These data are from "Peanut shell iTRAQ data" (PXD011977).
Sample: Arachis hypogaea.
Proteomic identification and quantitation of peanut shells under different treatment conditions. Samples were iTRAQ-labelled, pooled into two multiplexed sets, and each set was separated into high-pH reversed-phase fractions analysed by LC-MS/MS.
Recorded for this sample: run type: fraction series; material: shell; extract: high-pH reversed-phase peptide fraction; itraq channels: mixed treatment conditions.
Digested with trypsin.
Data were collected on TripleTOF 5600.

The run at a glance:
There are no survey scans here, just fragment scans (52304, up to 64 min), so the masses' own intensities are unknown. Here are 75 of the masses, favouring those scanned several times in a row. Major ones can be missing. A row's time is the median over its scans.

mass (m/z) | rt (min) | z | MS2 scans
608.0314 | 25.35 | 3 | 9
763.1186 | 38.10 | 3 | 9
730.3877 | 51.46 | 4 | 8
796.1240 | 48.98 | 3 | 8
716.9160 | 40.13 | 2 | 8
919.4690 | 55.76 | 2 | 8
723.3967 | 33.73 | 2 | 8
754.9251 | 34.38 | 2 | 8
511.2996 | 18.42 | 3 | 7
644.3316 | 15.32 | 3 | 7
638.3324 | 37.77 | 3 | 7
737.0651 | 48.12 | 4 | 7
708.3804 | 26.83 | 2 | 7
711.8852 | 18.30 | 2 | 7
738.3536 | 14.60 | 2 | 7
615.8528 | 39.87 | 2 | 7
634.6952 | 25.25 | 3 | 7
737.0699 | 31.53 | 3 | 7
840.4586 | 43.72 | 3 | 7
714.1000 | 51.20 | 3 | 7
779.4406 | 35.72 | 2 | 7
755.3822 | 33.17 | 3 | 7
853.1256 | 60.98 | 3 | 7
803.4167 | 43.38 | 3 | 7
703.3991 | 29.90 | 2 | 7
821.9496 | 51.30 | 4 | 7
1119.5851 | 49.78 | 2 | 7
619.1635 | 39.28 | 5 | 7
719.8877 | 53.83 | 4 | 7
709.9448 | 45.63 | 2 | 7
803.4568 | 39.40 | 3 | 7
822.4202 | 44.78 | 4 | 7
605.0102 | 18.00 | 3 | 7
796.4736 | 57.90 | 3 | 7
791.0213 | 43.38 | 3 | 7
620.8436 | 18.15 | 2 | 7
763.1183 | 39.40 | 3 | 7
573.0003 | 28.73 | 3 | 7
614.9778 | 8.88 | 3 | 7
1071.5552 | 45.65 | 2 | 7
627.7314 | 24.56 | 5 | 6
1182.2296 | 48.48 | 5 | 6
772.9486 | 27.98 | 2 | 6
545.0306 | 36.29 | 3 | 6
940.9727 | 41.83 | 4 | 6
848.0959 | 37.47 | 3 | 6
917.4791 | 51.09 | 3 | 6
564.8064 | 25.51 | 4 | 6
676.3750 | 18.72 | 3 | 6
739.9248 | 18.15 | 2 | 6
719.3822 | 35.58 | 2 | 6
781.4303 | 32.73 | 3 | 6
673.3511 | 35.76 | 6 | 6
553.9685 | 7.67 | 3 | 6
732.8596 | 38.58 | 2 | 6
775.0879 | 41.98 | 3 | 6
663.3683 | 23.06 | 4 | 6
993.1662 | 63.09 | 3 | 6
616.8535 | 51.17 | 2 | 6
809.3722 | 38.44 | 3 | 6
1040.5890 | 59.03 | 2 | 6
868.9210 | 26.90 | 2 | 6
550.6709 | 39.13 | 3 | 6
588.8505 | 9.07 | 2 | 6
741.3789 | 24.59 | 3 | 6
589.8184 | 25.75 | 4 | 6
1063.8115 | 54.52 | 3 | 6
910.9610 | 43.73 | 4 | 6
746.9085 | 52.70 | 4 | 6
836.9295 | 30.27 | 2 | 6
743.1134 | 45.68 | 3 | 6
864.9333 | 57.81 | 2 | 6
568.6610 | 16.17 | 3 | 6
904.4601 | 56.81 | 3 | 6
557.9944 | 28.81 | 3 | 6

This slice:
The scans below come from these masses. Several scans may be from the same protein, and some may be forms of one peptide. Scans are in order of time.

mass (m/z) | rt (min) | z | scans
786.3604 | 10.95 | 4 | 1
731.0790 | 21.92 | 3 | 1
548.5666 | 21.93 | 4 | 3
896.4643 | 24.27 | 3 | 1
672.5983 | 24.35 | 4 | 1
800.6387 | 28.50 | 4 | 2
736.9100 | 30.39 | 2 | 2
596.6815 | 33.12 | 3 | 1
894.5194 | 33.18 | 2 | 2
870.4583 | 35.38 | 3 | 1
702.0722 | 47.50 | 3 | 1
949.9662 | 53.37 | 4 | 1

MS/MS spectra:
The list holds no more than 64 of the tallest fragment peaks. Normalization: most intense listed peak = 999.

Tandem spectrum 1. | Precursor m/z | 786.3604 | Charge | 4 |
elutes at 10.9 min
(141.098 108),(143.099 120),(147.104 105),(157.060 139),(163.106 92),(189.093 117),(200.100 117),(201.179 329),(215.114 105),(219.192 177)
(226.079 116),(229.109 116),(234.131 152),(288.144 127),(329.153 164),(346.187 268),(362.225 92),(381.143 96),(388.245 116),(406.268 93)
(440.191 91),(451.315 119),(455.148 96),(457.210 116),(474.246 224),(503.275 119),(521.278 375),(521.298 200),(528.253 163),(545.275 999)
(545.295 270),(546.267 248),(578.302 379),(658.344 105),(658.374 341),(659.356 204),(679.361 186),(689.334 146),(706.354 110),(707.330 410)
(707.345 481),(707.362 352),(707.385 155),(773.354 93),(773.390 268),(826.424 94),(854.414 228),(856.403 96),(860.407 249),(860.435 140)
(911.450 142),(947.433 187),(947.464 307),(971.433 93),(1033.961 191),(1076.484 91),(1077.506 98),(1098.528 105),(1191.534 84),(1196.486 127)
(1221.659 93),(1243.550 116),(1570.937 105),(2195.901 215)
Marked peaks: {"y3 +NRG": 346.187, "y4 +Q": 474.246, "y5 +A": 545.275, "y6 +I": 658.374, "y7 +D": 773.390, "y8 +S": 860.435, "y9 +S": 947.464, "y10 +E": 1076.484, "y11 +D": 1191.534, "b1 +[+304.2054]-T": 406.268, "b2 +D": 521.278, "b3 +G": 578.302, "b4 +E": 707.345, "b5 +F": 854.414, "b15 2+": 1033.961, "y2-NH3": 215.114, "y3-NH3": 329.153, "y4-NH3": 457.210, "y4-NH3 2+": 229.109, "y5-NH3": 528.253, "b2-H2O": 503.275, "b4-H2O": 689.334, "a4": 679.361, "a5": 826.424}
Best candidate: [+304.2054]-TDGEFQDNNLRENNDESSDIAQNRG
P(correct): 0.99
From: RRM domain-containing protein (Ahy_A04g017532, A0A445DBC1)

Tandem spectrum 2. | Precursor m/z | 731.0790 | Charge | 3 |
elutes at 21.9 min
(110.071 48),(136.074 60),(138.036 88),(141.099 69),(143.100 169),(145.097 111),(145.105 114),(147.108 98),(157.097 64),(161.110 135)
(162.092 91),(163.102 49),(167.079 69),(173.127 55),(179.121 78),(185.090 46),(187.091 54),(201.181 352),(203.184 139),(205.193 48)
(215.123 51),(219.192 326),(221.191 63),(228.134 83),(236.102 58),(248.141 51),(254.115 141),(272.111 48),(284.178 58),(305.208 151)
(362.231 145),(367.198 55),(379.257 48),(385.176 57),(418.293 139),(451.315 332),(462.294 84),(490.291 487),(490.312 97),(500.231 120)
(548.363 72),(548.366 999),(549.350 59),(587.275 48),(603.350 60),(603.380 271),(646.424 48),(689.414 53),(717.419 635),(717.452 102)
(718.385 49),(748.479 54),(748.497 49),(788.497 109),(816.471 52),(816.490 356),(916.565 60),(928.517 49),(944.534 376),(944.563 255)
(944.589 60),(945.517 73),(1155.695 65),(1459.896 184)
Marked peaks: {"y1 +K[+304.2054]": 451.315, "y2 +P": 548.366, "y4 +SL": 748.479, "b1 +[+304.2054]-G": 362.231, "b2 +Q": 490.291, "b3 +I": 603.380, "b4 +N": 717.419, "b5 +V": 816.490, "b6 +Q": 944.534, "a2": 462.294, "int PS-CO": 157.097, "int PS-H2O": 167.079, "int PS": 185.090, "int IN": 228.134, "int PSSLD": 500.231, "tag ion": 305.208}
Best candidate: [+304.2054]-GQINVQPSSLDSLPK[+304.2054]
P(correct): 0.90
From: Carbohydrate-binding-like fold protein (Ahy_A06g027131, A0A445CMQ2)

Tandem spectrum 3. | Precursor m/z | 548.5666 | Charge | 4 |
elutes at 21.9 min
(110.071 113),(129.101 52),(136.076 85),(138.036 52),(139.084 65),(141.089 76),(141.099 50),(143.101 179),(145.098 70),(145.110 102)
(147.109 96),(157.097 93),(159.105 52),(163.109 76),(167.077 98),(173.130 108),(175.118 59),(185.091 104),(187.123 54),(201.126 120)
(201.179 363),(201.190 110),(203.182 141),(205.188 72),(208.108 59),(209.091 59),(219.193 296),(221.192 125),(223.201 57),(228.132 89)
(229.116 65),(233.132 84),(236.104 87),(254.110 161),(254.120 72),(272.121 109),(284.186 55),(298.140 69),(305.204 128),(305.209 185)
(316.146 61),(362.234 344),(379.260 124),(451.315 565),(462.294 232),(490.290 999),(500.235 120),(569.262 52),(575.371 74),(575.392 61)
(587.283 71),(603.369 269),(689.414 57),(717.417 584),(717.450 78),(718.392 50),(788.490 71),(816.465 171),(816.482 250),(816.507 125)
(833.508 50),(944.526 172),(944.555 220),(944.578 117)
The same neutral mass as scan 2, at another charge and at about the same time. The peaks in common include that scan's b1, b2, b3, b4, b5 and y1.
Marked peaks: {"y1 +K[+304.2054]": 451.315, "b1 +[+304.2054]-G": 362.234, "b2 +Q": 490.290, "b3 +I": 603.369, "b4 +N": 717.417, "b5 +V": 816.482, "a2": 462.294, "a3": 575.371, "a5": 788.490, "int PSS": 272.121, "int SLD-H2O": 298.140, "int SLD": 316.146, "int PSSLD": 500.235, "tag ion": 305.209}
Best candidate: [+304.2054]-GQINVQPSSLDSLPK[+304.2054]
P(correct): 0.99
From: Carbohydrate-binding-like fold protein (Ahy_A06g027131, A0A445CMQ2)

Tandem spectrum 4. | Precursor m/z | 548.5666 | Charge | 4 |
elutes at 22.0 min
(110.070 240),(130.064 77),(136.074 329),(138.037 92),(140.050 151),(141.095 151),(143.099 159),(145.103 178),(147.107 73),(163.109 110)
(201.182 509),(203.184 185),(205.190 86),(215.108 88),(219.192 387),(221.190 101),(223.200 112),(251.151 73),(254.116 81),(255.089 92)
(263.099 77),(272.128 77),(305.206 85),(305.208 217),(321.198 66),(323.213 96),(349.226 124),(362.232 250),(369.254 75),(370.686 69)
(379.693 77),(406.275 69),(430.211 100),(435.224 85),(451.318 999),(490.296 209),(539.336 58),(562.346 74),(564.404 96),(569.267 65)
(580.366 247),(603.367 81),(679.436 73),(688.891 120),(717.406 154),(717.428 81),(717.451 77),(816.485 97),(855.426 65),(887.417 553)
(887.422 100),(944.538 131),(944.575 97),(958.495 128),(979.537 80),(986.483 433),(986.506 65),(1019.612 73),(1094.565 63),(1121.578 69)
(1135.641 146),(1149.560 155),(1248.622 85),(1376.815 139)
The same precursor as scan 3 and at about the same time. The peaks in common include scan 3's b1, b2, b3, b4, b5 and y1.
Marked peaks: {"y1 +K[+304.2054]": 451.318, "b1 +[+304.2054]-G": 362.232, "b2 +Q": 490.296, "b3 +I": 603.367, "b4 +N": 717.428, "b5 +V": 816.485, "b6 +Q": 944.538}
Best candidate: [+304.2054]-GQINVQPSSLDSLPK[+304.2054]
P(correct): 0.99
From: Carbohydrate-binding-like fold protein (Ahy_A06g027131, A0A445CMQ2)

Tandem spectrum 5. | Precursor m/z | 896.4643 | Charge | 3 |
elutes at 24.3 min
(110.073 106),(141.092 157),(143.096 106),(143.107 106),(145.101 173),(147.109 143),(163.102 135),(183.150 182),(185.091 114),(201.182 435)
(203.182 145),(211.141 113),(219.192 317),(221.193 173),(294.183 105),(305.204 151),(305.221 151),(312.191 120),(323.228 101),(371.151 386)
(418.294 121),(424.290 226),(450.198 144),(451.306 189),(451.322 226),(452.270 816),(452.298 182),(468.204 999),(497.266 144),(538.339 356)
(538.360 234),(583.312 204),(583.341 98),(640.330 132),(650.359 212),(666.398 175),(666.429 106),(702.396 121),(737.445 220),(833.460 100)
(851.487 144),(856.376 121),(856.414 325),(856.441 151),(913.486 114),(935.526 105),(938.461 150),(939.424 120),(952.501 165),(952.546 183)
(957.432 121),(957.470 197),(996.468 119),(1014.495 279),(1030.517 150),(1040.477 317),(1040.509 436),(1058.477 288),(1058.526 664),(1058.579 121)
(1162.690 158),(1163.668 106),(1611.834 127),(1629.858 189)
Marked peaks: {"y1 +K[+304.2054]": 451.322, "y2 +S": 538.360, "y3 +Q": 666.398, "y4 +A": 737.445, "y5 +N": 851.487, "y6 +T": 952.546, "y8 +PL": 1162.690, "y13": 1629.858, "b2 +[+304.2054]-FM": 583.312, "b3 +G": 640.330, "b5 +TD": 856.414, "b6 +T": 957.470, "b7 +T": 1058.526, "y6-NH3": 935.526, "y13-H2O": 1611.834, "b7-H2O": 1040.509, "a1": 424.290, "a7": 1030.517, "int PLT-H2O": 294.183, "int PLT": 312.191}
Best candidate: [+304.2054]-FMGTDTTPPGTDPLTNAQSK[+304.2054]
P(correct): 0.99
From: Alpha/beta hydrolase fold-3 domain-containing protein (Ahy_A10g049432, A0A445B746)

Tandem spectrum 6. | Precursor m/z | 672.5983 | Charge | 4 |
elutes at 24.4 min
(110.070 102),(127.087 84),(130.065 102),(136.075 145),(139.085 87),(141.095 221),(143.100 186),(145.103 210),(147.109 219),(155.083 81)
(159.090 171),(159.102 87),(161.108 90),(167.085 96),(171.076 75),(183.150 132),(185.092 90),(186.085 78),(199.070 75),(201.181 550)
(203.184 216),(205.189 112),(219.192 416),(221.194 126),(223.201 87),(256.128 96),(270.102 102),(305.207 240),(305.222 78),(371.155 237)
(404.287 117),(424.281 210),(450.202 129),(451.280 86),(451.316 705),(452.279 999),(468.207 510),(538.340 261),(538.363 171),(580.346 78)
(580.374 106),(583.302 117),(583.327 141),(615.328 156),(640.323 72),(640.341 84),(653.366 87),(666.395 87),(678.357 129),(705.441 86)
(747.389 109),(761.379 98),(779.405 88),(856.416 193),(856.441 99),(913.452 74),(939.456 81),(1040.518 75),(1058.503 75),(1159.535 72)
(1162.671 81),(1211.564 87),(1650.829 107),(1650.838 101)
The same neutral mass as scan 5, at another charge and at about the same time. The peaks in common include that scan's b3, b5, b7, y1 and y8.
Marked peaks: {"y1 +K[+304.2054]": 451.316, "y8": 1162.671, "b1 +[+304.2054]-F": 452.279, "b3 +MG": 640.341, "b5 +TD": 856.416, "b7 +TT": 1058.503, "b6-H2O": 939.456, "a1": 424.281, "int PGT": 256.128, "int PGTD": 371.155, "int PPGTD": 468.207}
Best candidate: [+304.2054]-FMGTDTTPPGTDPLTNAQSK[+304.2054]
P(correct): 0.90
From: Alpha/beta hydrolase fold-3 domain-containing protein (Ahy_A10g049432, A0A445B746)

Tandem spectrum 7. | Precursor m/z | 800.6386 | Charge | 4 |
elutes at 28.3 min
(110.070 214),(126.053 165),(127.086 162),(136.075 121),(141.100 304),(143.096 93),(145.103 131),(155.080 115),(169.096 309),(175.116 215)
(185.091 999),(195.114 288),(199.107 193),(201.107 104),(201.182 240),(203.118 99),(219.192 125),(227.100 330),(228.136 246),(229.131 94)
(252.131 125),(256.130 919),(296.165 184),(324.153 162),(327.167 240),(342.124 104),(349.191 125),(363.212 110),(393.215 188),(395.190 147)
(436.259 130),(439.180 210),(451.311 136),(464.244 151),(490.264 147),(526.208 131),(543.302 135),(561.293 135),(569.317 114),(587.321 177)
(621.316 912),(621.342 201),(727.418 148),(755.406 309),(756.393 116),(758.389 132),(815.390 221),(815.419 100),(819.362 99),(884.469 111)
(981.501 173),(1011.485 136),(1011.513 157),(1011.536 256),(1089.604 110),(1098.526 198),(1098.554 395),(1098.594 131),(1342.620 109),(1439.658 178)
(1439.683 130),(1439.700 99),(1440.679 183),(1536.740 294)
Marked peaks: {"y1 +R": 175.116, "y5": 621.316, "y6 +H": 758.389, "y7 +G": 815.390, "y9 +PV": 1011.513, "y10 +S": 1098.554, "y12 +ED": 1342.620, "y13 +P": 1439.683, "y14 +P": 1536.740, "b2 +[+42.0106]-AA": 185.091, "b3 +A": 256.130, "b4 +A": 327.167, "y2-NH3": 229.131, "a3": 228.136, "int PEP": 324.153, "int PPPT": 393.215, "int PAPE": 395.190, "int PPED": 439.180, "int PPPPT": 490.264, "int PPPPPT": 587.321, "immonium H": 110.070, "y13 M+1": 1440.679}
Best candidate: [+42.0106]-AAAAPPPPPTPAPEPAMGPPEDSPVGHPMFAR
P(correct): 0.90
From: N-acetyltransferase domain-containing protein (Ahy_A10g050191, A0A445B8S4)

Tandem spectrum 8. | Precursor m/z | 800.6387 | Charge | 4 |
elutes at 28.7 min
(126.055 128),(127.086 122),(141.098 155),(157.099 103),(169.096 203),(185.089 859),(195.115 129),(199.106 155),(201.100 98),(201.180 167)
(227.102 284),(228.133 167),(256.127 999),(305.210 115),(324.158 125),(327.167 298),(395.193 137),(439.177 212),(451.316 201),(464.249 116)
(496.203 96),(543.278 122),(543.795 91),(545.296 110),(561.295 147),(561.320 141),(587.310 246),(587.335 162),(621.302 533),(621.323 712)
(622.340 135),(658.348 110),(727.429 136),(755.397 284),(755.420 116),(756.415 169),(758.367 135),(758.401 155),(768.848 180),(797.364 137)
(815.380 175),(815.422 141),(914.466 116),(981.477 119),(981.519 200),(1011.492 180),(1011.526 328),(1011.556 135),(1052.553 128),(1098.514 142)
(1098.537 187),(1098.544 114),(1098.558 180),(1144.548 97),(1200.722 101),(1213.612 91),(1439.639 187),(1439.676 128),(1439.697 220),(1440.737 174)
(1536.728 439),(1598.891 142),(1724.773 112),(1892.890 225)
The same precursor as scan 7 and at about the same time. Recurring here: scan 7's b2, b3, b4, y5, y9, y10, y13 and y14.
Marked peaks: {"y5": 621.323, "y6 +H": 758.367, "y8 +VG": 914.466, "y9 +P": 1011.526, "y10 +S": 1098.558, "y13 +PED": 1439.676, "y14 +P": 1536.728, "y15 2+ +G": 797.364, "y16 +M": 1724.773, "y18 +PA": 1892.890, "b2 +[+42.0106]-AA": 185.089, "b3 +A": 256.127, "b4 +A": 327.167, "a2": 157.099, "a3": 228.133, "int PEP": 324.158, "int PAPE": 395.193, "int PPTPA": 464.249}
Best candidate: [+42.0106]-AAAAPPPPPTPAPEPAMGPPEDSPVGHPMFAR
P(correct): 0.90
From: N-acetyltransferase domain-containing protein (Ahy_A10g050191, A0A445B8S4)

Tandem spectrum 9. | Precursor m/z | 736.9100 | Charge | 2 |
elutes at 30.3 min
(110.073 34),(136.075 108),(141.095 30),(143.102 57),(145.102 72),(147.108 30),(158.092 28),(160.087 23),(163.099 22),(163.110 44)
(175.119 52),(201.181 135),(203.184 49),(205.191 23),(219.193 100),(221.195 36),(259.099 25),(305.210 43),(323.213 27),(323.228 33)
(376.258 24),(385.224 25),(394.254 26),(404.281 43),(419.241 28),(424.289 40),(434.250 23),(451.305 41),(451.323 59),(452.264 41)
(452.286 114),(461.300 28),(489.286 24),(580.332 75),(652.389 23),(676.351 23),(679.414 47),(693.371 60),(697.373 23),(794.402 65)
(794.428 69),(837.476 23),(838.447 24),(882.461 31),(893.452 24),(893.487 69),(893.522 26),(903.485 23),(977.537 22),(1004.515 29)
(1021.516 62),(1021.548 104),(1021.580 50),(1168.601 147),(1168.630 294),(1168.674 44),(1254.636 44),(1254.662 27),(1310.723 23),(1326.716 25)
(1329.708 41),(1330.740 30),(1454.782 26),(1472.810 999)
Marked peaks: {"y1 +R": 175.119, "y5": 489.286, "y7 +GF": 693.371, "y8 +T": 794.428, "y9 +V": 893.487, "y10 +Q": 1021.548, "b1 +[+304.2054]-F": 452.286, "b2 +Q": 580.332, "b3 +V": 679.414, "b5 +TG": 837.476, "y1-NH3": 158.092, "y4-NH3": 385.224, "y7-NH3": 676.351, "y10-NH3": 1004.515, "a1": 424.289}
Best candidate: [+304.2054]-FQVTGFSLGGR
P(correct): 0.99
From: Carbohydrate-binding-like fold protein (Ahy_A06g027131, A0A445CMQ2)

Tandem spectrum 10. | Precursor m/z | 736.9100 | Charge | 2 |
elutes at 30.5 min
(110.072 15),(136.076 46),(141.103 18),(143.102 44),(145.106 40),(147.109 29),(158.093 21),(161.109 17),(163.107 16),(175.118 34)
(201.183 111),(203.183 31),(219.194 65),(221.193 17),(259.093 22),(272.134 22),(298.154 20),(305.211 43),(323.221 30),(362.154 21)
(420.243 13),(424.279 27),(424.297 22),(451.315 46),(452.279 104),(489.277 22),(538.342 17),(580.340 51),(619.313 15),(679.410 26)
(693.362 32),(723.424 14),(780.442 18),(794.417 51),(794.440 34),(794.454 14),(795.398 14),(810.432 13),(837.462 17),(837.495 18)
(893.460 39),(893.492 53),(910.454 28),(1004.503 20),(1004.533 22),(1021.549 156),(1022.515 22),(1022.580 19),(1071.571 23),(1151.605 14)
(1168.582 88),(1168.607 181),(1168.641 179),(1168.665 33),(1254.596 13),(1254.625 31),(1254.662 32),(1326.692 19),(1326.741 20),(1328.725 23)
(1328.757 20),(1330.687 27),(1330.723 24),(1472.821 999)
Same precursor as scan 9 and at about the same time. Recurring here: that scan's b3, b5, y1, y5, y7, y8, y9 and y10.
Marked peaks: {"y1 +R": 175.118, "y5": 489.277, "y7 +GF": 693.362, "y8 +T": 794.417, "y9 +V": 893.492, "y10 +Q": 1021.549, "b1 +[+304.2054]-F": 452.279, "b2 +Q": 580.340, "b3 +V": 679.410, "b4 +T": 780.442, "b5 +G": 837.462, "b7 +FS": 1071.571, "y1-NH3": 158.093, "y3-NH3": 272.134, "y6-NH3": 619.313, "y10-NH3": 1004.503, "a1": 424.279, "precursor": 1472.821, "tag ion": 305.211}
Best candidate: [+304.2054]-FQVTGFSLGGR
P(correct): 0.99
From: Carbohydrate-binding-like fold protein (Ahy_A06g027131, A0A445CMQ2)

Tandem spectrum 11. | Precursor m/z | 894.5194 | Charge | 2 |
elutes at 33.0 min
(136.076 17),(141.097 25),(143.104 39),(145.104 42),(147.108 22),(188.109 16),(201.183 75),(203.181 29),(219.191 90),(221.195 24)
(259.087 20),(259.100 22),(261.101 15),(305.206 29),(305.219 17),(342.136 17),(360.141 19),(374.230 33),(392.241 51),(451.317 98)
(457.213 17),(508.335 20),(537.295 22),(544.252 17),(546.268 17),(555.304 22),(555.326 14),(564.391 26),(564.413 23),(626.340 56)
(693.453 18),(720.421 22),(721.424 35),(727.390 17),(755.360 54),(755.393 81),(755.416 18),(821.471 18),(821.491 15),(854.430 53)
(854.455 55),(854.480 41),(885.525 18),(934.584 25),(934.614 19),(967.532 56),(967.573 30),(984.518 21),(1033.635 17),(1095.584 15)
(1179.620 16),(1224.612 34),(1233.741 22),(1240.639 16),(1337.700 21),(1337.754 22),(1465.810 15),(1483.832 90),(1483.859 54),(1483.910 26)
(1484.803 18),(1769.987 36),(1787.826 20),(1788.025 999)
Marked peaks: {"y1 +K[+304.2054]": 451.317, "y2 +L": 564.413, "y3 +E": 693.453, "y4 +Q": 821.491, "y5 +L": 934.584, "y6 +V": 1033.635, "y8 +AE": 1233.741, "b1 +[+304.2054]-S": 392.241, "b2 +Y": 555.304, "b3 +A": 626.340, "b4 +E": 755.393, "b5 +V": 854.455, "b6 +L": 967.532, "b7 +Q": 1095.584, "b8 +E": 1224.612, "b9 +L": 1337.700, "y6-H2O 2+": 508.335, "b2-H2O": 537.295, "a4": 727.390, "precursor-H2O 2+": 885.525, "precursor": 1788.025, "immonium Y": 136.076}
Best candidate: [+304.2054]-SYAEVLQELK[+304.2054]
P(correct): 0.99
From: cysteine--tRNA ligase (Ahy_B09g099866, A0A444XV50)

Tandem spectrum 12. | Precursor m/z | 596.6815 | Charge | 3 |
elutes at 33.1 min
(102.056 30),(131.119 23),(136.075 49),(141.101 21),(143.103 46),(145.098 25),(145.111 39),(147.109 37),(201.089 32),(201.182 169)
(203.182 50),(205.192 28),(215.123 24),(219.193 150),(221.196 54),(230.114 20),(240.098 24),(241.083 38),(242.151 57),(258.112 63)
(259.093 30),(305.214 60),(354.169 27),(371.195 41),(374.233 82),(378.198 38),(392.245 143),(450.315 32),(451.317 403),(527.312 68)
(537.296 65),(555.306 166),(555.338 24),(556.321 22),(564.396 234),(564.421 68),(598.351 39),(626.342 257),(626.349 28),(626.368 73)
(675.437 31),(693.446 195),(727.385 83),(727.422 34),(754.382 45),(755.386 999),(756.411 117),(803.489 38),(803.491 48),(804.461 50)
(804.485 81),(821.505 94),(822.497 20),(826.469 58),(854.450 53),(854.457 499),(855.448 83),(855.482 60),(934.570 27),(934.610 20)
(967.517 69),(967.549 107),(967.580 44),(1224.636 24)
Same neutral mass as scan 11, in a different charge state and at about the same time. Shared peaks include that scan's b4, b5, b6, b8, y1, y3, y4 and y5.
Marked peaks: {"y1 +K[+304.2054]": 451.317, "y2 +L": 564.396, "y3 +E": 693.446, "y4 +Q": 821.505, "y5 +L": 934.570, "b1 +[+304.2054]-S": 392.245, "b2 +Y": 555.306, "b3 +A": 626.342, "b4 +E": 755.386, "b5 +V": 854.457, "b6 +L": 967.549, "b8 +QE": 1224.636, "y3-H2O": 675.437, "y4-H2O": 803.491, "y4-NH3": 804.485, "b2-H2O": 537.296, "a2": 527.312, "a3": 598.351, "int LQ": 242.151, "immonium E": 102.056, "immonium Y": 136.075, "tag ion": 305.214}
Best candidate: [+304.2054]-SYAEVLQELK[+304.2054]
P(correct): 0.99
From: cysteine--tRNA ligase (Ahy_B09g099866, A0A444XV50)

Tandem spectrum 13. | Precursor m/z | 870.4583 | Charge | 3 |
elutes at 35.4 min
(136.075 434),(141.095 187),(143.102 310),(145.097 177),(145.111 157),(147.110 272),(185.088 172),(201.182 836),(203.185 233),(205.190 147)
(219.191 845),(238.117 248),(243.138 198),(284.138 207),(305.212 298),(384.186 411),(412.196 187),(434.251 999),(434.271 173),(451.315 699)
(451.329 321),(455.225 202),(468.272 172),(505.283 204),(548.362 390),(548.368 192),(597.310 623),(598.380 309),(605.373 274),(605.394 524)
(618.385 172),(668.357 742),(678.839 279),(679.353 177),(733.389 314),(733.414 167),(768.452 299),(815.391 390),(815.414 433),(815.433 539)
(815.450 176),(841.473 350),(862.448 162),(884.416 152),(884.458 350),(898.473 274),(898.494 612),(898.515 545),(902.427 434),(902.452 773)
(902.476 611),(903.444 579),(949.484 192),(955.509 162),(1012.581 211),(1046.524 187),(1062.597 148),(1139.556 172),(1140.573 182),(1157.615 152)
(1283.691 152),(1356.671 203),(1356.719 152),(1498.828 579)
Marked peaks: {"y1 +K[+304.2054]": 451.315, "y2 +F": 598.380, "y5 +GGE": 841.473, "y6 +G": 898.494, "b1 +[+304.2054]-E": 434.251, "b2 +Y": 597.310, "b3 +A": 668.357, "b4 +F": 815.433, "b5 +S": 902.452, "b10": 1356.671, "b5-H2O": 884.458, "b8-H2O": 1139.556, "int PSAQ": 384.186, "int PSAQA": 455.225, "immonium Y": 136.075, "tag ion": 305.212}
Best candidate: [+304.2054]-EYAFSPSAQAIELGGGEFK[+304.2054]
P(correct): 0.99
From: Carbohydrate-binding-like fold protein (Ahy_A06g027131, A0A445CMQ2)
Further peaks fit a co-eluting peptide: [+304.2054]-EALDEFGK[+304.2054]PWQLNEGDGAFYGPK[+304.2054], 4+, precursor 870.96. Ions: y2 548.368, y3 605.394, y4 768.452, b5 862.448, b8 1498.828

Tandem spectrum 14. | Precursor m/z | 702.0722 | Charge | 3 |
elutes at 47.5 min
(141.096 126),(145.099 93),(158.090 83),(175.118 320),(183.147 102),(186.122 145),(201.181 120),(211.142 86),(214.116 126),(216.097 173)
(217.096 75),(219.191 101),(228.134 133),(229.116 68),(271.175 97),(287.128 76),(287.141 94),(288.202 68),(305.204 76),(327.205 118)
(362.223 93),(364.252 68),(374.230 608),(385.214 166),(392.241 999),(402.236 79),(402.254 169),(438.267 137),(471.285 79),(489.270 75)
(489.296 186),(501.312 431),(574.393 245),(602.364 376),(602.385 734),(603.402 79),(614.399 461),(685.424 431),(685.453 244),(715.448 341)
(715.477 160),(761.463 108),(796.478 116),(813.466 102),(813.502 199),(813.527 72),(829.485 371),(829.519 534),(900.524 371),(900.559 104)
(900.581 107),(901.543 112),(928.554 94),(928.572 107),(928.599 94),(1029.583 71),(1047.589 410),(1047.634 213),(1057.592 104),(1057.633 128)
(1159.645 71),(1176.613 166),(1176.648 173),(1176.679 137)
Marked peaks: {"y1 +R": 175.118, "y2 +I": 288.202, "y4 +VN": 501.312, "y5 +L": 614.399, "y6 +A": 685.424, "y7 +Q": 813.502, "y8 +S": 900.524, "y9 +F": 1047.589, "y10 +E": 1176.648, "b1 +[+304.2054]-S": 392.241, "b2 +P": 489.296, "b3 +L": 602.385, "b4 +L": 715.477, "b5 +N": 829.519, "b6 +V": 928.572, "b7 +E": 1057.633, "y1-NH3": 158.090, "y2-NH3": 271.175, "y3-NH3": 385.214, "y7-NH3": 796.478, "y9-H2O": 1029.583, "b2-H2O": 471.285, "a1": 364.252, "a3": 574.393, "a6": 900.581, "int PL-CO": 183.147, "int NV-CO": 186.122, "int PL": 211.142, "int NV": 214.116, "int SQ": 216.097, "int LN": 228.134, "int VE": 229.116, "int LNV": 327.205, "int PLLN": 438.267}
Best candidate: [+304.2054]-SPLLNVEFSQALVNIR
P(correct): 0.99
From: Carbohydrate-binding-like fold protein (Ahy_A06g027131, A0A445CMQ2)

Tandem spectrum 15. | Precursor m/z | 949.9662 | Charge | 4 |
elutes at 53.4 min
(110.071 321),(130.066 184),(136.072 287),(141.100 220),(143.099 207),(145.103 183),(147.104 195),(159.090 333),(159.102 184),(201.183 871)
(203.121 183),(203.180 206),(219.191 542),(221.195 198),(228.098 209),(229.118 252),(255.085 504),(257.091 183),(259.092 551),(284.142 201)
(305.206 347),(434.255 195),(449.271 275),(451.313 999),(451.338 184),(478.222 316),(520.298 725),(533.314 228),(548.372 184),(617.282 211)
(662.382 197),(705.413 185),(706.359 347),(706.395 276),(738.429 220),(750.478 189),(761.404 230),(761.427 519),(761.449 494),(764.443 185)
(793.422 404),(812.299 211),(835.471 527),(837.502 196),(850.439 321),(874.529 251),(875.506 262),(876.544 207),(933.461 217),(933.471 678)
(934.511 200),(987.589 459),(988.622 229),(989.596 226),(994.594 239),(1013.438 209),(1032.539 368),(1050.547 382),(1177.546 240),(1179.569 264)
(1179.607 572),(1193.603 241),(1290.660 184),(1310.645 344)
Marked peaks: {"y1 +K[+304.2054]": 451.313, "y4 +SAE": 738.429, "y5 +P": 835.471, "b2 +[+304.2054]-GS": 449.271, "b3 +A": 520.298, "b4 +W": 706.395, "b5 +S": 793.422, "b6 +G": 850.439, "b8 +TV": 1050.547, "b9 +E": 1179.607, "b10 +M": 1310.645, "b7-H2O": 933.471, "b8-H2O": 1032.539, "immonium H": 110.071, "immonium W": 159.090}
Best candidate: [+304.2054]-GSAWSGTVEMVETEGEEHVFHLMNPSAEK[+304.2054]
P(correct): 0.90
From: a variant or close relative of Alpha/beta hydrolase fold-3 domain-containing protein (Ahy_A10g049432, A0A445B746)

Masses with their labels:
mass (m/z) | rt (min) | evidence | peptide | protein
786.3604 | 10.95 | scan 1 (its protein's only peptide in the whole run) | [+304.2054]-TDGEFQDNNLRENNDESSDIAQNRG | RRM domain-containing protein (A0A445DBC1) (rests on one peptide)
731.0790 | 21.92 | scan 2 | [+304.2054]-GQINVQPSSLDSLPK[+304.2054] | Carbohydrate-binding-like fold protein (A0A445CMQ2)
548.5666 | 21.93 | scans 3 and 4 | [+304.2054]-GQINVQPSSLDSLPK[+304.2054] | Carbohydrate-binding-like fold protein (A0A445CMQ2)
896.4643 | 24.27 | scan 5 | [+304.2054]-FMGTDTTPPGTDPLTNAQSK[+304.2054] | Alpha/beta hydrolase fold-3 domain-containing protein (A0A445B746)
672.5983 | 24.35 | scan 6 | [+304.2054]-FMGTDTTPPGTDPLTNAQSK[+304.2054] | Alpha/beta hydrolase fold-3 domain-containing protein (A0A445B746)
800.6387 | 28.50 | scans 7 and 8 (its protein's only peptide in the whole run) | [+42.0106]-AAAAPPPPPTPAPEPAMGPPEDSPVGHPMFAR | N-acetyltransferase domain-containing protein (A0A445B8S4) (rests on one peptide)
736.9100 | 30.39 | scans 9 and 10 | [+304.2054]-FQVTGFSLGGR | Carbohydrate-binding-like fold protein (A0A445CMQ2)
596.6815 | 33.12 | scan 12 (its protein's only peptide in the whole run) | [+304.2054]-SYAEVLQELK[+304.2054] | cysteine--tRNA ligase (A0A444XV50) (rests on one peptide)
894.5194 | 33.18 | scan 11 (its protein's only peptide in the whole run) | [+304.2054]-SYAEVLQELK[+304.2054] | cysteine--tRNA ligase (A0A444XV50) (rests on one peptide)
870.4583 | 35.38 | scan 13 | [+304.2054]-EYAFSPSAQAIELGGGEFK[+304.2054] | Carbohydrate-binding-like fold protein (A0A445CMQ2)
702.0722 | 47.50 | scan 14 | [+304.2054]-SPLLNVEFSQALVNIR | Carbohydrate-binding-like fold protein (A0A445CMQ2)
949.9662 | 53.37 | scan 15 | [+304.2054]-GSAWSGTVEMVETEGEEHVFHLMNPSAEK[+304.2054] | a variant or close relative of Alpha/beta hydrolase fold-3 domain-containing protein (A0A445B746)

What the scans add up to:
- Scans 2, 3, 4, 9, 10, 13 and 14: 4 peptides of Carbohydrate-binding-like fold protein (Ahy_A06g027131, A0A445CMQ2). These scans cover residues 322-332, 504-519, 690-704 and 979-997 of its 1262 residues.
- Scans 5, 6 and 15: 2 peptides of Alpha/beta hydrolase fold-3 domain-containing protein (Ahy_A10g049432, A0A445B746) or of its close relatives.